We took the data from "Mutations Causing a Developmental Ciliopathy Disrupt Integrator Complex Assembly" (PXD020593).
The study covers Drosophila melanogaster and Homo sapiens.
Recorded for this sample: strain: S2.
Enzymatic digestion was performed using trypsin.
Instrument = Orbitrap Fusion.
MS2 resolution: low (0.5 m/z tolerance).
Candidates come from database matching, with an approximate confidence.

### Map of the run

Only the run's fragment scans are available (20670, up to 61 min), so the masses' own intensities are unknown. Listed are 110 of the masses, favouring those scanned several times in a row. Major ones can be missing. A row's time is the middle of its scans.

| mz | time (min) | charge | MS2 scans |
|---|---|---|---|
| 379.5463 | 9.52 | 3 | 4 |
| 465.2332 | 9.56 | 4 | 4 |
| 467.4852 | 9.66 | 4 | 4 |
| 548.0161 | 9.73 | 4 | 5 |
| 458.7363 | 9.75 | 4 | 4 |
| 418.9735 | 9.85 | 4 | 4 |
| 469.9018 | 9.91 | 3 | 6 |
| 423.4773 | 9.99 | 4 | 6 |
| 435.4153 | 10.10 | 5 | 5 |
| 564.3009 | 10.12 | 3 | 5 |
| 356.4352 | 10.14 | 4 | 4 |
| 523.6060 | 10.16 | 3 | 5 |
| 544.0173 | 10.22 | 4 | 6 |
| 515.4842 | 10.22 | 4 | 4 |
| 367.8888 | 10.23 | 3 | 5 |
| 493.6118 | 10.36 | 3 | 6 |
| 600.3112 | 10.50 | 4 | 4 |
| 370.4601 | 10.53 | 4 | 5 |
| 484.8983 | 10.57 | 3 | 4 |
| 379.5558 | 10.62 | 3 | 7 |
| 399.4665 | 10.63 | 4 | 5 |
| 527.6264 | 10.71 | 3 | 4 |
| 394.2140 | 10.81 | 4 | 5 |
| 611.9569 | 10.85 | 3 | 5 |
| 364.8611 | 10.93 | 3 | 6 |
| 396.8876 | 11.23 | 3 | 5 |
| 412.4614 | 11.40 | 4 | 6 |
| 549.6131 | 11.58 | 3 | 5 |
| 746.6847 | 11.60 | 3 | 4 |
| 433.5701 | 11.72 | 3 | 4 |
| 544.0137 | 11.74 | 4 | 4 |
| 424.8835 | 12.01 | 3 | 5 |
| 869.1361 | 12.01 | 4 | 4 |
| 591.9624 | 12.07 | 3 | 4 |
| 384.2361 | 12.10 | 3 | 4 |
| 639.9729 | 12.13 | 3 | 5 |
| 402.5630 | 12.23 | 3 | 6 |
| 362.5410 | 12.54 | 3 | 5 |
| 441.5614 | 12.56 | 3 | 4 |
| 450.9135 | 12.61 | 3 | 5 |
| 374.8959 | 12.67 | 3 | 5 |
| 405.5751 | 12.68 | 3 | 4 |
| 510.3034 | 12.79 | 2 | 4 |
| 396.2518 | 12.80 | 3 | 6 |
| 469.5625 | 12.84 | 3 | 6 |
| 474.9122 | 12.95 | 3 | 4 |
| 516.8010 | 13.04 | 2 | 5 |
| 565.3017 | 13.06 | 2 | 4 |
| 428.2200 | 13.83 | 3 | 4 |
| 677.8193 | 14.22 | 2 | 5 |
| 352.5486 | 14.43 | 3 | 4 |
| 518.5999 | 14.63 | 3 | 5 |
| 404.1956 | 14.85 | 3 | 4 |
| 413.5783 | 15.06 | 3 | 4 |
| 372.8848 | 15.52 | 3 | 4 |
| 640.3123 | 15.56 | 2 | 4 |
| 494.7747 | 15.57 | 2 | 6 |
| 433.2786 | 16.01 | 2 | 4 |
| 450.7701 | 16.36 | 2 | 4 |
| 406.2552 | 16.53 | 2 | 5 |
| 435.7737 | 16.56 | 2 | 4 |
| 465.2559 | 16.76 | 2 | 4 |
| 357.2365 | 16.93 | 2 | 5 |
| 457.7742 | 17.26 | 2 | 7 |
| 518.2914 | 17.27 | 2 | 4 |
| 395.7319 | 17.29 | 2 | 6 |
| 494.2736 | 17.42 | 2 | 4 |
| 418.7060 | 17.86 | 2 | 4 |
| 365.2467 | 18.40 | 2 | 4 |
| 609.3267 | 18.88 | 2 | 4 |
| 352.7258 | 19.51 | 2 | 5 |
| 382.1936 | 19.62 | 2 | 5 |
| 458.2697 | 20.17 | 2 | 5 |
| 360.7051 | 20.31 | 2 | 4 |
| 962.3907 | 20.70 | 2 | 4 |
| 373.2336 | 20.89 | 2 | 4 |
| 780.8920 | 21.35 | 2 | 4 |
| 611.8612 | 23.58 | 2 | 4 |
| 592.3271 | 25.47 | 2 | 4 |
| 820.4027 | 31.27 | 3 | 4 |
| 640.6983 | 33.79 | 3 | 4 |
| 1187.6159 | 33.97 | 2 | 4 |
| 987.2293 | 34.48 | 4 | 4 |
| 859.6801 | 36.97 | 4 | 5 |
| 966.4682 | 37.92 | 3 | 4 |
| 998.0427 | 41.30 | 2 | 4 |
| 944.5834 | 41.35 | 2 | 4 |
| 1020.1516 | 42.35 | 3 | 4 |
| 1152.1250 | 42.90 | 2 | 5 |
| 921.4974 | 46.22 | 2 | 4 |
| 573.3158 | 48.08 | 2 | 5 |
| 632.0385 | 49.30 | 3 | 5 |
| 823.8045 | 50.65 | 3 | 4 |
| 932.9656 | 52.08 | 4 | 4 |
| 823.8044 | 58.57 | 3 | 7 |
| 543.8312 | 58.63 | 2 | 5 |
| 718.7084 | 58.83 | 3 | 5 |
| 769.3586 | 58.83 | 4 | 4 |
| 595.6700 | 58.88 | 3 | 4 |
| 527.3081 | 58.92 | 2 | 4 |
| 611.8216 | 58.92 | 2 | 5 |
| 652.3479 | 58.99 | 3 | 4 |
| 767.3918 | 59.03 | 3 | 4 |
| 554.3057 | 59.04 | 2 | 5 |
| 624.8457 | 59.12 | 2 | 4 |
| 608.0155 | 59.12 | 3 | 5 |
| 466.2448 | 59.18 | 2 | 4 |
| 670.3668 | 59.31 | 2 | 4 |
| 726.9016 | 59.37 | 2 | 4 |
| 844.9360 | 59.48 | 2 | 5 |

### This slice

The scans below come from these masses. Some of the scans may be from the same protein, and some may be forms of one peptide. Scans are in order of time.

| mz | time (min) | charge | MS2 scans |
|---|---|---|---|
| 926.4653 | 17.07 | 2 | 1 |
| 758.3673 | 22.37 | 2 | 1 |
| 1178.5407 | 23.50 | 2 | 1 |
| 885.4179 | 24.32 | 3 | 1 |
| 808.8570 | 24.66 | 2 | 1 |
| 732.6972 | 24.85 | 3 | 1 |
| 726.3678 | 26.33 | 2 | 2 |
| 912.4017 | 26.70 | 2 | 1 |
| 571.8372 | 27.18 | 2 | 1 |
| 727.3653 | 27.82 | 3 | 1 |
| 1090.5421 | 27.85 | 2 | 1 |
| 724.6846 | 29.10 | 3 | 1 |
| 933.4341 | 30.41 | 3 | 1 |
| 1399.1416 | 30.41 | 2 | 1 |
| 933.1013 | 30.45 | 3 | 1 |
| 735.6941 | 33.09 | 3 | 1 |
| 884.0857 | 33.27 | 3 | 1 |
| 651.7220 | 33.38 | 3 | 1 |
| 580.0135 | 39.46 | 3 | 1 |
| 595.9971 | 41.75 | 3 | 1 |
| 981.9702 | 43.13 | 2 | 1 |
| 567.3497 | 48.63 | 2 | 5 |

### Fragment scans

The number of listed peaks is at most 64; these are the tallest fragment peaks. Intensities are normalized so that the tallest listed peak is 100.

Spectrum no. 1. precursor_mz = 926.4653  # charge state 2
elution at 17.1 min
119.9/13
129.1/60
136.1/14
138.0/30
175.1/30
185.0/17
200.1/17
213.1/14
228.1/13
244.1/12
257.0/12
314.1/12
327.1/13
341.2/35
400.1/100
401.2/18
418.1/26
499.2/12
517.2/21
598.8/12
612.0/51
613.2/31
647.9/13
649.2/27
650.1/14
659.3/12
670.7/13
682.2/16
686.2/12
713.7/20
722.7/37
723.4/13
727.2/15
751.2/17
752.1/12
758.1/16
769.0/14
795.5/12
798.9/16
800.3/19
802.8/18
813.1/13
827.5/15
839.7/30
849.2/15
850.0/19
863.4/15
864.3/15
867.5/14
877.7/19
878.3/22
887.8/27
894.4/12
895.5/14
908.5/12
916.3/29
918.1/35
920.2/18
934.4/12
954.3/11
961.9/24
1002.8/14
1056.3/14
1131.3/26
Call: KVTANTAIYYDPDPQR
Probability: 90%
Peak identities:
  136.1 imm Y
  175.1 y1
  200.1 a2
  228.1 b2
  400.1 y3 or b4
  612.0 y5
  686.2 b7
  727.2 y6
  813.1 y14^2
  839.7 b15^2

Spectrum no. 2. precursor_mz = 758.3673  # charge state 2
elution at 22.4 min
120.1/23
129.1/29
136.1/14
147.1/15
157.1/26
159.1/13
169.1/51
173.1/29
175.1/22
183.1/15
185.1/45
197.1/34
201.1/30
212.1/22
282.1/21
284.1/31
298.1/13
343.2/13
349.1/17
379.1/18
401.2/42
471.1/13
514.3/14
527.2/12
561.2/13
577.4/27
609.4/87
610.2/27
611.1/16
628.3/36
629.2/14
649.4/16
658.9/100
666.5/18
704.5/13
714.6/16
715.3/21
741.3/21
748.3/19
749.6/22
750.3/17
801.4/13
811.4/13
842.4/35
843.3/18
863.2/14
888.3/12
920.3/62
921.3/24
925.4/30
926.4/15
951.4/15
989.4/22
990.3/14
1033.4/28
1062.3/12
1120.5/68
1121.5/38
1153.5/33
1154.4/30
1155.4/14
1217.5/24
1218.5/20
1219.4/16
Call: SPNPMM(ox)TINLPER
Probability: 98%
Peak identities:
  157.1 a2 or y1-H2O
  175.1 y1
  185.1 b2
  282.1 b3-NH3
  379.1 b4-NH3
  401.2 y3
  514.3 y4
  527.2 b5
  609.4 y10^2
  628.3 y5
  629.2 y5 M+1
  666.5 y11^2
  741.3 y6
  842.4 y7
  843.3 y7 M+1
  888.3 b8
  989.4 y8
  990.3 y8 M+1
  1120.5 y9
  1121.5 y9 M+1
  1217.5 y10
  1218.5 y10 M+1

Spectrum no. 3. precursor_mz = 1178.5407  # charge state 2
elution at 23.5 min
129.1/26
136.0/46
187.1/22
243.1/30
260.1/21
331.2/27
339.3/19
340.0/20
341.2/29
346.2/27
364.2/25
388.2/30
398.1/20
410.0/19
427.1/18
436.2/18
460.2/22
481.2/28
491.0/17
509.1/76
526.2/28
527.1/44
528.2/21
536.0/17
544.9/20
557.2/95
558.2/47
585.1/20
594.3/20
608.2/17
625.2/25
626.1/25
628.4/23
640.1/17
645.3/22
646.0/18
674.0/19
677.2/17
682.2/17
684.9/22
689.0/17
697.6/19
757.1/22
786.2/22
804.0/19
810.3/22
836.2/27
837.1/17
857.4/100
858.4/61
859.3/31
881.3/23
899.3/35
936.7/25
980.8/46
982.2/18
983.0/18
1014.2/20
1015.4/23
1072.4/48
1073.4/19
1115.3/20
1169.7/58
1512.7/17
Call: EAYYMQLEQQGGGSEQPELAK
Probability: 90%
Peak identities:
  129.1 y1-H2O
  136.0 imm Y
  331.2 y3
  346.2 b3-H2O
  364.2 b3
  460.2 y4
  509.1 b4-H2O
  527.1 b4
  557.2 y5
  558.2 y5 M+1
  786.2 b6
  881.3 b7-H2O
  899.3 b7
  1015.4 y10
  1072.4 y11
  1073.4 y11 M+1
  1169.7 prec-H2O^2

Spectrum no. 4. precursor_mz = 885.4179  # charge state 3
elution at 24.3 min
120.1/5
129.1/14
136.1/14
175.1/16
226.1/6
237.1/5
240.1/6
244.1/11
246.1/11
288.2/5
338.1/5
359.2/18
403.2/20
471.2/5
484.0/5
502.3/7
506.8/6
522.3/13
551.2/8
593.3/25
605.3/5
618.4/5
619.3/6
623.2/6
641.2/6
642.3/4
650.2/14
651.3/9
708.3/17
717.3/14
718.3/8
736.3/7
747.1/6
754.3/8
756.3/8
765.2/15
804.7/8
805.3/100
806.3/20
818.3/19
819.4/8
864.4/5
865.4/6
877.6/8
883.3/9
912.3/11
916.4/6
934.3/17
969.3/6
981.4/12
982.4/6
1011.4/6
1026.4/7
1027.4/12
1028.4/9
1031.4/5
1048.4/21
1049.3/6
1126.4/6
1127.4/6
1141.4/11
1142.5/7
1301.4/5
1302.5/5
Call: VHTAMTLEQQDVC(cam)C(cam)YTSQTLLR
Probability: 99%
Peak identities:
  175.1 y1
  237.1 b2
  288.2 y2
  338.1 b3
  359.2 y6^2
  502.3 y4
  623.2 b6-H2O
  641.2 b6
  717.3 y6
  718.3 y6 M+1
  736.3 b7-H2O
  754.3 b7
  818.3 y7
  819.4 y7 M+1
  865.4 b8-H2O
  883.3 b8
  969.3 b16^2
  981.4 y8
  982.4 y8 M+1
  1011.4 b9
  1141.4 y9
  1142.5 y9 M+1
  1301.4 y10
  1302.5 y10 M+1

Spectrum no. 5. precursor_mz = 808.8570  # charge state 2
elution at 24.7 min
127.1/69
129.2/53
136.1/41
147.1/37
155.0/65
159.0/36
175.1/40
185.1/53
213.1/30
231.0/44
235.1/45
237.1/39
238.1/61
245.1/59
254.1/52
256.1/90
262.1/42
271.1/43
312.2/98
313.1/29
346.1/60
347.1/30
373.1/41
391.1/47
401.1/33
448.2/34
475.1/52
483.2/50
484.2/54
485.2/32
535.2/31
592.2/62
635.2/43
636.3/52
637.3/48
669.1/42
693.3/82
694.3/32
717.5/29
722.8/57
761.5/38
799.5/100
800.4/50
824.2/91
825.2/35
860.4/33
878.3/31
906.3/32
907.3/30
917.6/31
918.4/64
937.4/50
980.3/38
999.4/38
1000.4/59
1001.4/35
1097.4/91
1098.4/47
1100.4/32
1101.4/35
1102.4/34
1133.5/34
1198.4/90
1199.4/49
Call: GPTYTC(cam)LMTGSWDK
Probability: 99%
Peak identities:
  127.1 a2
  136.1 imm Y
  147.1 y1
  155.0 b2
  159.0 imm W
  238.1 b3-H2O
  256.1 b3
  262.1 y2
  401.1 b4-H2O
  448.2 y3
  535.2 y4
  592.2 y5
  693.3 y6
  694.3 y6 M+1
  799.5 prec-H2O^2
  824.2 y7
  825.2 y7 M+1
  906.3 b8-H2O
  937.4 y8
  1097.4 y9
  1098.4 y9 M+1
  1198.4 y10
  1199.4 y10 M+1

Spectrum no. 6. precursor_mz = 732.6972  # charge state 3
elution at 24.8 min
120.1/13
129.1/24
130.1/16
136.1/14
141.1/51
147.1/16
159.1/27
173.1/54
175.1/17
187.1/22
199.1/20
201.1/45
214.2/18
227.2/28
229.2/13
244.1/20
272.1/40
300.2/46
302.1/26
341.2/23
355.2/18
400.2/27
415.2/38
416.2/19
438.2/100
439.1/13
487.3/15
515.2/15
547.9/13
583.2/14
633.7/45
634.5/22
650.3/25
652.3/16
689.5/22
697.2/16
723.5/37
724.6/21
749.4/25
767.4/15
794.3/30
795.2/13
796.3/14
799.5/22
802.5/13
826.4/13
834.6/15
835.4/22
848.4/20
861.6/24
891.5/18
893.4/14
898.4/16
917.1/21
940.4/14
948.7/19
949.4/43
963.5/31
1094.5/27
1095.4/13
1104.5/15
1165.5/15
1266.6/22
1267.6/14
Call: LWDLASDQVM(ox)QVAAHDGPVK
Probability: 99%
Peak identities:
  129.1 y1-H2O
  147.1 y1
  159.1 imm W
  229.2 y2-NH3
  272.1 a2
  300.2 b2
  400.2 y4
  415.2 b3
  515.2 y5
  652.3 y6 or b11^2
  723.5 y7
  724.6 y7 M+1
  794.3 y8
  795.2 y8 M+1
  799.5 y15^2
  835.4 y16^2
  891.5 y17^2
  893.4 y9
  949.4 y18^2

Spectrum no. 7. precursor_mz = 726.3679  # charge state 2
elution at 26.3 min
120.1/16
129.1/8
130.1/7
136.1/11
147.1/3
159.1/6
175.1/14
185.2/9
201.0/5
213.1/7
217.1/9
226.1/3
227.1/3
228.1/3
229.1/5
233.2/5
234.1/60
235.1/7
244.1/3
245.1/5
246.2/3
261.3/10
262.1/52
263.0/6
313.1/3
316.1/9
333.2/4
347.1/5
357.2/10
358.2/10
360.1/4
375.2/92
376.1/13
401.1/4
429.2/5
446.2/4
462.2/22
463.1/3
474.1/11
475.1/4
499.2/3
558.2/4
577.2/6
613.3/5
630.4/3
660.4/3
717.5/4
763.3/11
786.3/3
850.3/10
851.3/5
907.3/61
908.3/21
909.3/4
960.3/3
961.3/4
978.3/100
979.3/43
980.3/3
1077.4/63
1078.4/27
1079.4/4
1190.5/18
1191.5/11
Call: NFLVAGSWDSTVR
Probability: 99%
Peak identities:
  120.1 imm F
  159.1 imm W
  175.1 y1
  234.1 a2
  244.1 b2-H2O
  245.1 b2-NH3
  262.1 b2
  347.1 a3
  357.2 b3-H2O or y3-H2O
  375.2 y3
  376.1 y3 M+1
  446.2 a4
  462.2 y4
  463.1 y4 M+1
  474.1 b4
  475.1 b4 M+1
  577.2 y5
  717.5 prec-H2O^2
  763.3 y6
  850.3 y7
  851.3 y7 M+1
  907.3 y8
  908.3 y8 M+1
  960.3 y9-H2O
  961.3 y9-NH3
  978.3 y9
  979.3 y9 M+1
  1077.4 y10
  1078.4 y10 M+1
  1190.5 y11
  1191.5 y11 M+1

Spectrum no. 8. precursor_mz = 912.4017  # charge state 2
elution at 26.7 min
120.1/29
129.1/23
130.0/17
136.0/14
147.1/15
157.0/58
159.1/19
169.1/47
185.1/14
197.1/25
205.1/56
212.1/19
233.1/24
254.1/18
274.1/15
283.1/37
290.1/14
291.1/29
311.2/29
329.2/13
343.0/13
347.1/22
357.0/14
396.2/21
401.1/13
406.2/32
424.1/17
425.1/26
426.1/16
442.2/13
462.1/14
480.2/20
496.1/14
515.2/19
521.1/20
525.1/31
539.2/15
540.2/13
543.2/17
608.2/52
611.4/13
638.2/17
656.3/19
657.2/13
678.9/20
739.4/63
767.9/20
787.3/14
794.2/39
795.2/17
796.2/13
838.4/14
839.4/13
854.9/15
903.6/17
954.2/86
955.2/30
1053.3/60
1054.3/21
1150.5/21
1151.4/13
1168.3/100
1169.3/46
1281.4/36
Call: TMGGPVLDVC(cam)WSDDGSK
Probability: 99%
Peak identities:
  129.1 y1-H2O
  147.1 y1
  159.1 imm W
  205.1 a2
  233.1 b2
  274.1 y3-NH3
  290.1 b3
  291.1 y3
  347.1 b4
  406.2 y4
  515.2 a6
  521.1 y5
  525.1 b6-H2O
  543.2 b6
  608.2 y6
  638.2 b7-H2O
  656.3 b7
  739.4 y13^2
  767.9 y14^2
  794.2 y7
  795.2 y7 M+1
  903.6 prec-H2O^2
  954.2 y8
  955.2 y8 M+1
  1053.3 y9
  1054.3 y9 M+1
  1168.3 y10
  1169.3 y10 M+1
  1281.4 y11

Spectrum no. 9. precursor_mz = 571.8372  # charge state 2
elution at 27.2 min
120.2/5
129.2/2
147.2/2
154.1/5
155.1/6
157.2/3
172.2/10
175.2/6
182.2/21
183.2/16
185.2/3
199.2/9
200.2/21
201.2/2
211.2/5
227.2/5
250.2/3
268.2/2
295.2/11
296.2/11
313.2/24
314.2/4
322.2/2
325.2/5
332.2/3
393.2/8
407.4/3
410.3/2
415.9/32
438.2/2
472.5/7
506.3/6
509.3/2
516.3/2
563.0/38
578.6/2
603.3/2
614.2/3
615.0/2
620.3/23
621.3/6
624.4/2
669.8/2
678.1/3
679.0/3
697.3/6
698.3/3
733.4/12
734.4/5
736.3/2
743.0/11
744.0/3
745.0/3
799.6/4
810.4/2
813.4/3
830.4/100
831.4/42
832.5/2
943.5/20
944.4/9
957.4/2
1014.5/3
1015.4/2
Call: QALPINLAFR
Probability: 99%
Peak identities:
  120.2 imm F
  157.2 y1-H2O
  172.2 a2
  175.2 y1
  182.2 b2-H2O
  200.2 b2
  295.2 b3-H2O
  313.2 b3
  322.2 y2
  415.9 y7^2
  472.5 y8^2
  563.0 prec-H2O^2
  620.3 y5
  621.3 y5 M+1
  733.4 y6
  734.4 y6 M+1
  813.4 y7-NH3
  830.4 y7
  831.4 y7 M+1
  943.5 y8
  944.4 y8 M+1
  1014.5 y9
  1015.4 y9 M+1

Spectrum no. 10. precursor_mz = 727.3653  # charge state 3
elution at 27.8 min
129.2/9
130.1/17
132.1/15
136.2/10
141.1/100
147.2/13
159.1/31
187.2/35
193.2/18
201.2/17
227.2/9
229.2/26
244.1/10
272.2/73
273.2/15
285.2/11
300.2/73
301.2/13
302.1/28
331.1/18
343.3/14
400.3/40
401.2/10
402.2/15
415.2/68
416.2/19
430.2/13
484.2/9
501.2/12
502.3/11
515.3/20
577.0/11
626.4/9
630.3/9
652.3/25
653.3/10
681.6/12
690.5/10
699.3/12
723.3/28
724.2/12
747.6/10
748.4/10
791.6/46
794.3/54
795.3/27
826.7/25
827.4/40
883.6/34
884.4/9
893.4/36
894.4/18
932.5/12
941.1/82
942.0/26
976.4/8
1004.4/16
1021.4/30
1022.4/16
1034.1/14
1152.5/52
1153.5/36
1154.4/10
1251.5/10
Against scan 6, the neutral mass is about 16.00 Da lighter. Shared peaks include that scan's b2, b3, y1, y4, y5, y7, y8 and y9. Moved by the same mass, divided by the ion's charge: that scan's y15^2 to 791.6, y16^2 to 827.4, y17^2 to 883.6, y18^2 to 941.1.
Call: LWDLASDQVMQVAAHDGPVK
Probability: 99%
Peak identities:
  147.2 y1
  159.1 imm W
  229.2 y2-NH3
  272.2 a2
  300.2 b2
  343.3 y3
  400.3 y4
  401.2 y4 M+1
  415.2 b3
  416.2 b3 M+1
  515.3 y5
  577.0 y11^2
  626.4 y12^2
  652.3 y6
  653.3 y6 M+1
  690.5 y13^2
  723.3 y7
  724.2 y7 M+1
  791.6 y15^2
  794.3 y8
  795.3 y8 M+1
  827.4 y16^2
  883.6 y17^2
  893.4 y9
  894.4 y9 M+1
  941.1 y18^2
  1021.4 y10
  1022.4 y10 M+1
  1034.1 y19^2
  1152.5 y11
  1153.5 y11 M+1
  1251.5 y12

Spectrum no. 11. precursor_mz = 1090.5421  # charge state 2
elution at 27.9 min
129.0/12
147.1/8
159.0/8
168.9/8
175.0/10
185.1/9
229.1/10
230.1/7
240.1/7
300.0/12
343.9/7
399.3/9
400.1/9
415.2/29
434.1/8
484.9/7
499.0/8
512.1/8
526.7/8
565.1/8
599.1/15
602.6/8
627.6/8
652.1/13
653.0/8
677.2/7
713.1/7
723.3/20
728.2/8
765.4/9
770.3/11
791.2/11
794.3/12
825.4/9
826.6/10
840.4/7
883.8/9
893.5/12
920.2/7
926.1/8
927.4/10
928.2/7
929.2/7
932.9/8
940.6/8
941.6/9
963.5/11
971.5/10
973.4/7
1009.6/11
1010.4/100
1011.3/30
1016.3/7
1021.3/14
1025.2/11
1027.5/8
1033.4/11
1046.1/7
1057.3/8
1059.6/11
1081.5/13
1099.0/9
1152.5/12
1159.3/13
Same neutral mass as scan 10, at another charge and at about the same time. Shared peaks include scan 10's y1, y6, y7, y8, y9, y10, y11 and y15^2.
Call: LWDLASDQVMQVAAHDGPVK
Probability: 99%
Peak identities:
  129.0 y1-H2O
  147.1 y1
  159.0 imm W
  229.1 y2-NH3
  300.0 b2
  415.2 b3
  599.1 b5
  652.1 y6
  723.3 y7
  791.2 y15^2
  794.3 y8
  893.5 y9
  929.2 b8
  1010.4 b9-H2O
  1021.3 y10
  1081.5 prec-H2O^2
  1152.5 y11
  1159.3 b10

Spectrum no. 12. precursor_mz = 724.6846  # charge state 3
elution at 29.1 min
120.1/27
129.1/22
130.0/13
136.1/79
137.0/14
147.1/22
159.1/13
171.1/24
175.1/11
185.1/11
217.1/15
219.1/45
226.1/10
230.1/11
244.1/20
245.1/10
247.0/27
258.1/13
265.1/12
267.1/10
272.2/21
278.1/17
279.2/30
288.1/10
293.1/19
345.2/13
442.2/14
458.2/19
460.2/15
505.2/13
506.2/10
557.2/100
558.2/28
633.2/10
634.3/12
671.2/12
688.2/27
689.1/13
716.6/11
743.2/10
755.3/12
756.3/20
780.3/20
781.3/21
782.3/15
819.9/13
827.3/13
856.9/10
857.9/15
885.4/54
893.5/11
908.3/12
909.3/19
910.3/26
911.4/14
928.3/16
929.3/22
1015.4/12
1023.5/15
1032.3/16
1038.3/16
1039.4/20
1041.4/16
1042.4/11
Call: MLQFHVATLVDNDMPGMPR
Probability: 99%
Peak identities:
  120.1 imm F
  175.1 y1
  217.1 a2
  272.2 y2
  279.2 y5^2
  442.2 y4-H2O
  460.2 y4
  557.2 y5
  558.2 y5 M+1
  671.2 y6-NH3
  688.2 y6
  689.1 y6 M+1
  756.3 b6
  827.3 b7 or y15^2
  856.9 b15^2
  885.4 b16^2
  928.3 b8
  1032.3 y9
  1041.4 b9
  1042.4 b9 M+1

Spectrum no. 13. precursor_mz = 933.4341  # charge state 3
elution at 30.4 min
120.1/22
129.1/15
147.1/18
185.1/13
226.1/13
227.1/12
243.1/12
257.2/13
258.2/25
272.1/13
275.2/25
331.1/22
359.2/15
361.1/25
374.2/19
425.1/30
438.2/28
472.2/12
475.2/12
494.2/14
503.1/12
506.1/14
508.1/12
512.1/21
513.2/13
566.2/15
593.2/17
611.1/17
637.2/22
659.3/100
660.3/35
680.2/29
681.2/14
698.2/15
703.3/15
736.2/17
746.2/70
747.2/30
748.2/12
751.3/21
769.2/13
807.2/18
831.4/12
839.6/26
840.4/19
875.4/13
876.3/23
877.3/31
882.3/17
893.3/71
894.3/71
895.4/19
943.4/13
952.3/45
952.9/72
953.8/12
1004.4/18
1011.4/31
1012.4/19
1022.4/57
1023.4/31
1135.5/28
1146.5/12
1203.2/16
Call: MNDFEVASPPDDSVSALEFSPSTVQK selected as M+1
Probability: 99%
Peak identities:
  120.1 imm F
  147.1 y1
  275.2 y2
  361.1 b3
  374.2 y3
  475.2 y4
  508.1 b4
  637.2 b5
  659.3 y6
  660.3 y6 M+1
  703.3 b13^2
  736.2 b6
  746.2 y7
  747.2 y7 M+1
  807.2 b7
  875.4 y8-H2O
  876.3 b8-H2O or y8-NH3
  893.3 y8
  952.3 y18^2
  1004.4 y9-H2O
  1022.4 y9
  1023.4 y9 M+1
  1135.5 y10

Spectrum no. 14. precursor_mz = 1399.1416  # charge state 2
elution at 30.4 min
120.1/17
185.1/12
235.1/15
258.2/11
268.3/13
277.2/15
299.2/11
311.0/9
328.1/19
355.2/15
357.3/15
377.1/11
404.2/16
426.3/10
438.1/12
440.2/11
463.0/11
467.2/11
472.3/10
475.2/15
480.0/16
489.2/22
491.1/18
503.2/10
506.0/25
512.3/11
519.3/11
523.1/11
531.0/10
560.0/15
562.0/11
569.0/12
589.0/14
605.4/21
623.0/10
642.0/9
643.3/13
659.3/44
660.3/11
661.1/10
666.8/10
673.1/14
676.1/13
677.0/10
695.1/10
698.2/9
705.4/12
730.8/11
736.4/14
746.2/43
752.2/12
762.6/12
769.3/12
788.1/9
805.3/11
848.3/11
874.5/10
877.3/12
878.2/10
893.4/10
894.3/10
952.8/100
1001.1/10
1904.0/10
Call: MNDFEVASPPDDSVSALEFSPSTVQK
Probability: 90%
Peak identities:
  120.1 imm F
  475.2 y4
  480.0 a4
  491.1 b4-NH3
  562.0 y5
  659.3 y6
  660.3 y6 M+1
  736.4 b6
  746.2 y7
  877.3 b8-NH3
  893.4 y8
  894.3 b8
  952.8 y18^2
  1904.0 y18

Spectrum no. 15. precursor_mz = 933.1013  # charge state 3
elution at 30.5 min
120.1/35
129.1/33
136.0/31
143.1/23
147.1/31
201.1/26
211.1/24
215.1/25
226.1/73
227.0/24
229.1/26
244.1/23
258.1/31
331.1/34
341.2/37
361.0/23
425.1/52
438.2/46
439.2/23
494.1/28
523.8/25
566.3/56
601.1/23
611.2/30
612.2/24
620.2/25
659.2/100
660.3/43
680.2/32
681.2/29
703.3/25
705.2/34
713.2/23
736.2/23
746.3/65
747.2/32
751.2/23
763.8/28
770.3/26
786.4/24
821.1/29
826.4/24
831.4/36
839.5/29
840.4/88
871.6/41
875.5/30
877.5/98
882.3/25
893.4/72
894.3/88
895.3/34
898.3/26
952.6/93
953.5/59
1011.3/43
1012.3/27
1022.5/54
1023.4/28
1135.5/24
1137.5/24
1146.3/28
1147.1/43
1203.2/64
Same neutral mass as scan 14, at another charge and at about the same time. Shared peaks include that scan's b6, b8, y6, y7 and y8.
Call: MNDFEVASPPDDSVSALEFSPSTVQK
Probability: 90%
Peak identities:
  120.1 imm F
  147.1 y1
  361.0 b3
  620.2 b5-NH3
  659.2 y6
  660.3 y6 M+1
  703.3 b13^2
  736.2 b6
  746.3 y7
  747.2 y7 M+1
  893.4 y8
  894.3 b8
  895.3 b8 M+1
  952.6 y18^2 or b18^2
  1022.5 y9
  1023.4 y9 M+1
  1135.5 y10

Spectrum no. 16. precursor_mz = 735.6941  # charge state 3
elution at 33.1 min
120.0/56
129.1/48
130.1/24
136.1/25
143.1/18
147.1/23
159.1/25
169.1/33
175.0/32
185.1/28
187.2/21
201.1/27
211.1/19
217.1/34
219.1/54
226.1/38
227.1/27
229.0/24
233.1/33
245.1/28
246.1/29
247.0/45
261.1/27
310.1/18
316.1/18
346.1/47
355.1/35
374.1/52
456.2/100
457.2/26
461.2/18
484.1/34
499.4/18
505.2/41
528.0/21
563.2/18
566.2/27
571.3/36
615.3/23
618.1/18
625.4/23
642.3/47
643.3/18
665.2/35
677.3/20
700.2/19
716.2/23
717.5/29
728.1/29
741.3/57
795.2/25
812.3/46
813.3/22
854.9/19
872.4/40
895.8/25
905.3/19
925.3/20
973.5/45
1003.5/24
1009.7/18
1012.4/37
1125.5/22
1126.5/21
Call: LMEMIPQEEMTMVADPIVK
Probability: 99%
Peak identities:
  147.1 y1
  217.1 a2
  229.0 y2-NH3 or y4^2
  245.1 b2
  246.1 y2
  346.1 a3
  374.1 b3
  456.2 y4
  457.2 y4 M+1
  505.2 b4
  571.3 y5
  618.1 b5
  642.3 y6
  643.3 y6 M+1
  741.3 y7
  872.4 y8
  973.5 y9

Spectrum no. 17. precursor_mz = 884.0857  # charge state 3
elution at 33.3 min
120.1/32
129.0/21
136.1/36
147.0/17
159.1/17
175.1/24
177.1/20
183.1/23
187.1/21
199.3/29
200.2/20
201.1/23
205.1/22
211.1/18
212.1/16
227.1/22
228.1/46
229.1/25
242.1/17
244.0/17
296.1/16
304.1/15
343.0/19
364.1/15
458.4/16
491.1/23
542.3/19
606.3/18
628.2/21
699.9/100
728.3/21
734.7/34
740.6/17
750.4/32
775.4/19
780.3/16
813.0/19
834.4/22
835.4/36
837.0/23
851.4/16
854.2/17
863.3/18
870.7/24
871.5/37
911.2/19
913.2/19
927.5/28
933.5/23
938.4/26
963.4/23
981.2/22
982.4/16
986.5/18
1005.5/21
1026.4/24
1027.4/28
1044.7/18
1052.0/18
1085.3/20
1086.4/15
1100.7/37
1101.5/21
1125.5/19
Call: GFVENSYLAGLTPSEFYFHAMGGR
Probability: 99%
Peak identities:
  120.1 imm F
  136.1 imm Y
  175.1 y1
  177.1 a2
  187.1 b2-H2O
  205.1 b2
  304.1 b3
  491.1 y5
  606.3 a6
  628.2 y6
  699.9 y12^2
  750.4 y13^2
  775.4 y7
  835.4 y15^2
  927.5 y17^2
  938.4 y8
  963.4 b9-H2O
  1100.7 y20-H2O^2

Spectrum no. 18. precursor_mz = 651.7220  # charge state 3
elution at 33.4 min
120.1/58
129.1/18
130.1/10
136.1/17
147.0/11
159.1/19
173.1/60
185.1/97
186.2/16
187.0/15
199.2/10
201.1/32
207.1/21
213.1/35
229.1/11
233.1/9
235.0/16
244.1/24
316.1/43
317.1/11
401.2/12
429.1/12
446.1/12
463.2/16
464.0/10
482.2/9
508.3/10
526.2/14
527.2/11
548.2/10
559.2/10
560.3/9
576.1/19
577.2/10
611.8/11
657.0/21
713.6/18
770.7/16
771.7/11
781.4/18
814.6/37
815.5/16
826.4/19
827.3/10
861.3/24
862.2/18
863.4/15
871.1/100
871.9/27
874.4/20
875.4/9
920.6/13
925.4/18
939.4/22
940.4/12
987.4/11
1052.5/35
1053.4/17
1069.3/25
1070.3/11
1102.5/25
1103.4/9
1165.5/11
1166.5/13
Call: LVLSDLFIIINRPNTPK
Probability: 99%
Peak identities:
  120.1 imm F
  147.0 y1
  173.1 y3^2
  185.1 a2
  213.1 b2
  244.1 y2
  508.3 b9^2 or y13-H2O^3
  657.0 y11^2
  713.6 y12^2
  814.6 y14^2
  826.4 y7
  827.3 y7 M+1
  871.1 y15^2
  920.6 y16^2
  939.4 y8
  940.4 y8 M+1
  1052.5 y9
  1053.4 y9 M+1
  1165.5 y10

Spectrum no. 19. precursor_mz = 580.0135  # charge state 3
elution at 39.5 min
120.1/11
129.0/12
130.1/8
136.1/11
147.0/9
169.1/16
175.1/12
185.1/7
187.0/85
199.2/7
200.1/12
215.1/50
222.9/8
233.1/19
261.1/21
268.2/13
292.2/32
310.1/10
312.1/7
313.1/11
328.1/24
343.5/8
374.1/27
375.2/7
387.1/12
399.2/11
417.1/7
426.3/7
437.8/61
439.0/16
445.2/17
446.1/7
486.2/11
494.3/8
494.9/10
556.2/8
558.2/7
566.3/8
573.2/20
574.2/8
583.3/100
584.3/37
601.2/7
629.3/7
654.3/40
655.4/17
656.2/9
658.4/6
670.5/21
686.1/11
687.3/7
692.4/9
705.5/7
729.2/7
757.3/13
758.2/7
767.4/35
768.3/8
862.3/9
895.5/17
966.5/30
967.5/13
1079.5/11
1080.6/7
Call: DVLAPYLAQLAPVLVR
Probability: 99%
Peak identities:
  136.1 imm Y
  175.1 y1
  187.0 a2
  215.1 b2
  292.2 y5^2
  310.1 b3-H2O
  328.1 b3
  387.1 y3
  399.2 b4
  486.2 y4
  566.3 y5-NH3
  583.3 y5
  584.3 y5 M+1
  654.3 y6
  655.4 y6 M+1
  670.5 y12^2
  767.4 y7
  768.3 y7 M+1
  895.5 y8
  966.5 y9
  967.5 y9 M+1
  1079.5 y10
  1080.6 y10 M+1

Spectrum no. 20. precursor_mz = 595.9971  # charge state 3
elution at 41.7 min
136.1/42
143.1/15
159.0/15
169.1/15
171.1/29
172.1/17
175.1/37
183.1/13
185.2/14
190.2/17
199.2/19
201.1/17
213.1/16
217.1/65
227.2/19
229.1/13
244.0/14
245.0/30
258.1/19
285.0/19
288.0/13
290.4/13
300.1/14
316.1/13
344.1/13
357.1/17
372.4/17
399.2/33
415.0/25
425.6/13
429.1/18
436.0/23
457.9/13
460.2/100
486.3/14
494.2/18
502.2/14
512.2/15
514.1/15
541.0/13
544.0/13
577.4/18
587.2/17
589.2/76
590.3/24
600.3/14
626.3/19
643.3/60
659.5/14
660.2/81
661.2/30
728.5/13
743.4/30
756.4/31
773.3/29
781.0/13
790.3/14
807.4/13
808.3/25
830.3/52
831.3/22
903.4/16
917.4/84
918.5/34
Call: MIVALDLLSGLAEGLDR
Probability: 99%
Peak identities:
  175.1 y1
  217.1 a2
  245.0 b2
  316.1 a3
  344.1 b3
  460.2 y4
  589.2 y5
  590.3 y5 M+1
  643.3 b6
  660.2 y6
  661.2 y6 M+1
  756.4 b7
  773.3 y7
  830.3 y8
  831.3 y8 M+1
  917.4 y9
  918.5 y9 M+1

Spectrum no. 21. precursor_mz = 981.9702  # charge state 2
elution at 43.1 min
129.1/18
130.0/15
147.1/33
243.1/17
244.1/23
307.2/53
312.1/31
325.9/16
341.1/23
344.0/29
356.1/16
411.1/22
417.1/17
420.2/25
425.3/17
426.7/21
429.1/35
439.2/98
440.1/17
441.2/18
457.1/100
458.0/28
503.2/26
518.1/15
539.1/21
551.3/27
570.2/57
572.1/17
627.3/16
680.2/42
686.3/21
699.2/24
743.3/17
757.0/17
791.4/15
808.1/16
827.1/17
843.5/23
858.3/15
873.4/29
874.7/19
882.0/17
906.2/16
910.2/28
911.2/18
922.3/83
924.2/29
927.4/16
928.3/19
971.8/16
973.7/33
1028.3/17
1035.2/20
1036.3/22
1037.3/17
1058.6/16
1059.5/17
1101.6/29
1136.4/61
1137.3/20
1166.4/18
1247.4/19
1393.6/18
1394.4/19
Call: C(pyrocam)ISLIEQTINQEMLC(cam)K
Probability: 65%
Peak identities:
  129.1 y1-H2O
  147.1 y1
  307.2 y2
  344.0 b3
  420.2 y3
  429.1 a4
  439.2 b4-H2O
  440.1 b4-H2O M+1
  457.1 b4
  458.0 b4 M+1
  518.1 y8^2
  551.3 y4
  570.2 b5
  680.2 y5
  699.2 b6
  922.3 y7
  928.3 b8
  1136.4 y9
  1137.3 y9 M+1
  1393.6 y11
  1394.4 y11 M+1

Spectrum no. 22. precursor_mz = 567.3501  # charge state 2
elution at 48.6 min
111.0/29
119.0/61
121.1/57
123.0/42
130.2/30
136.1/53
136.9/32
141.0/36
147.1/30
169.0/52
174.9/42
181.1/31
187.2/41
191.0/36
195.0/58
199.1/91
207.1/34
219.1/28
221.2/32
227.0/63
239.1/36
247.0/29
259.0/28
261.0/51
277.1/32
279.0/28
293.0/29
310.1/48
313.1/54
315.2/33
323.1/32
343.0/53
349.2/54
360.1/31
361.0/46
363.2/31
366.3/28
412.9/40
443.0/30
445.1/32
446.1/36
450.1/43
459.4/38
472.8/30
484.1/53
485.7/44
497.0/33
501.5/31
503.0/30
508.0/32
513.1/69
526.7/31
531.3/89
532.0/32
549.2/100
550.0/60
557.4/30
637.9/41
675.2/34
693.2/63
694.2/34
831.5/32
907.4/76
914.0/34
Call: unidentified

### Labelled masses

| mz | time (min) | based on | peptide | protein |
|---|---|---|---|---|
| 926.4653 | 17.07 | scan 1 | KVTANTAIYYDPDPQR | Polr2A |
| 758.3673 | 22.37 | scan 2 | SPNPMM(ox)TINLPER | Rae1 |
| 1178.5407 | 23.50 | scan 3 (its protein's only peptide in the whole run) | EAYYMQLEQQGGGSEQPELAK | YL-1 (rests on one peptide) |
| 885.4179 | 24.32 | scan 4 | VHTAMTLEQQDVC(cam)C(cam)YTSQTLLR | CG5641 |
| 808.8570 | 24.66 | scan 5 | GPTYTC(cam)LMTGSWDK | Rae1 |
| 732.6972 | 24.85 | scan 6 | LWDLASDQVM(ox)QVAAHDGPVK | Rae1 |
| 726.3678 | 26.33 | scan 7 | NFLVAGSWDSTVR | Rae1 |
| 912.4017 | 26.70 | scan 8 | TMGGPVLDVC(cam)WSDDGSK | Rae1 |
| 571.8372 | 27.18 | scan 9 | QALPINLAFR | CG5641 |
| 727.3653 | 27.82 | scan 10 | LWDLASDQVMQVAAHDGPVK | Rae1 |
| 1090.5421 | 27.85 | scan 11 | LWDLASDQVMQVAAHDGPVK | Rae1 |
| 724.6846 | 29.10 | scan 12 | MLQFHVATLVDNDMPGMPR | Polr2A |
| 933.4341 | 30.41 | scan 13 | MNDFEVASPPDDSVSALEFSPSTVQK selected as M+1 | Rae1 |
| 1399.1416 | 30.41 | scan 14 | MNDFEVASPPDDSVSALEFSPSTVQK | Rae1 |
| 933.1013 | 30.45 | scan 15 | MNDFEVASPPDDSVSALEFSPSTVQK | Rae1 |
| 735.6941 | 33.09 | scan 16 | LMEMIPQEEMTMVADPIVK | Past1 |
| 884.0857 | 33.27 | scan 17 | GFVENSYLAGLTPSEFYFHAMGGR | Polr2A |
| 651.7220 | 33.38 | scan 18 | LVLSDLFIIINRPNTPK | Tnpo |
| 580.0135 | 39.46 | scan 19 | DVLAPYLAQLAPVLVR | Tnpo |
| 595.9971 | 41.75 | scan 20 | MIVALDLLSGLAEGLDR | Tnpo |
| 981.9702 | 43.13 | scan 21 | C(pyrocam)ISLIEQTINQEMLC(cam)K (uncertain) | Tnpo, if the peptide is right |
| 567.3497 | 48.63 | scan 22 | no label | - |

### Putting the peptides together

- Scans 1, 12 and 17: 3 peptides of DNA-directed RNA polymerase II subunit RPB1 (Polr2A, P04052). These scans cover residues 301-319, 813-836 and 1160-1175 of its 1887 residues.
- Scans 2, 5, 6, 7, 8, 10, 11, 13, 14 and 15: 6 peptides of Protein Rae1 (Rae1, Q9W2E7). These scans cover residues 11-49, 66-82, 94-113, 120-133 and 142-154 of its 346 residues.
- Scans 4 and 9: 2 peptides of Interleukin enhancer-binding factor 2 homolog (CG5641, Q9VG73). These scans cover residues 267-276 and 305-326 of its 396 residues.
- Scans 18, 19 and 20: 3 peptides of Transportin-1 (Tnpo, Q86PD5). These scans cover residues 289-304, 644-660 and 752-768 of its 893 residues. Scan 21 may belong here too.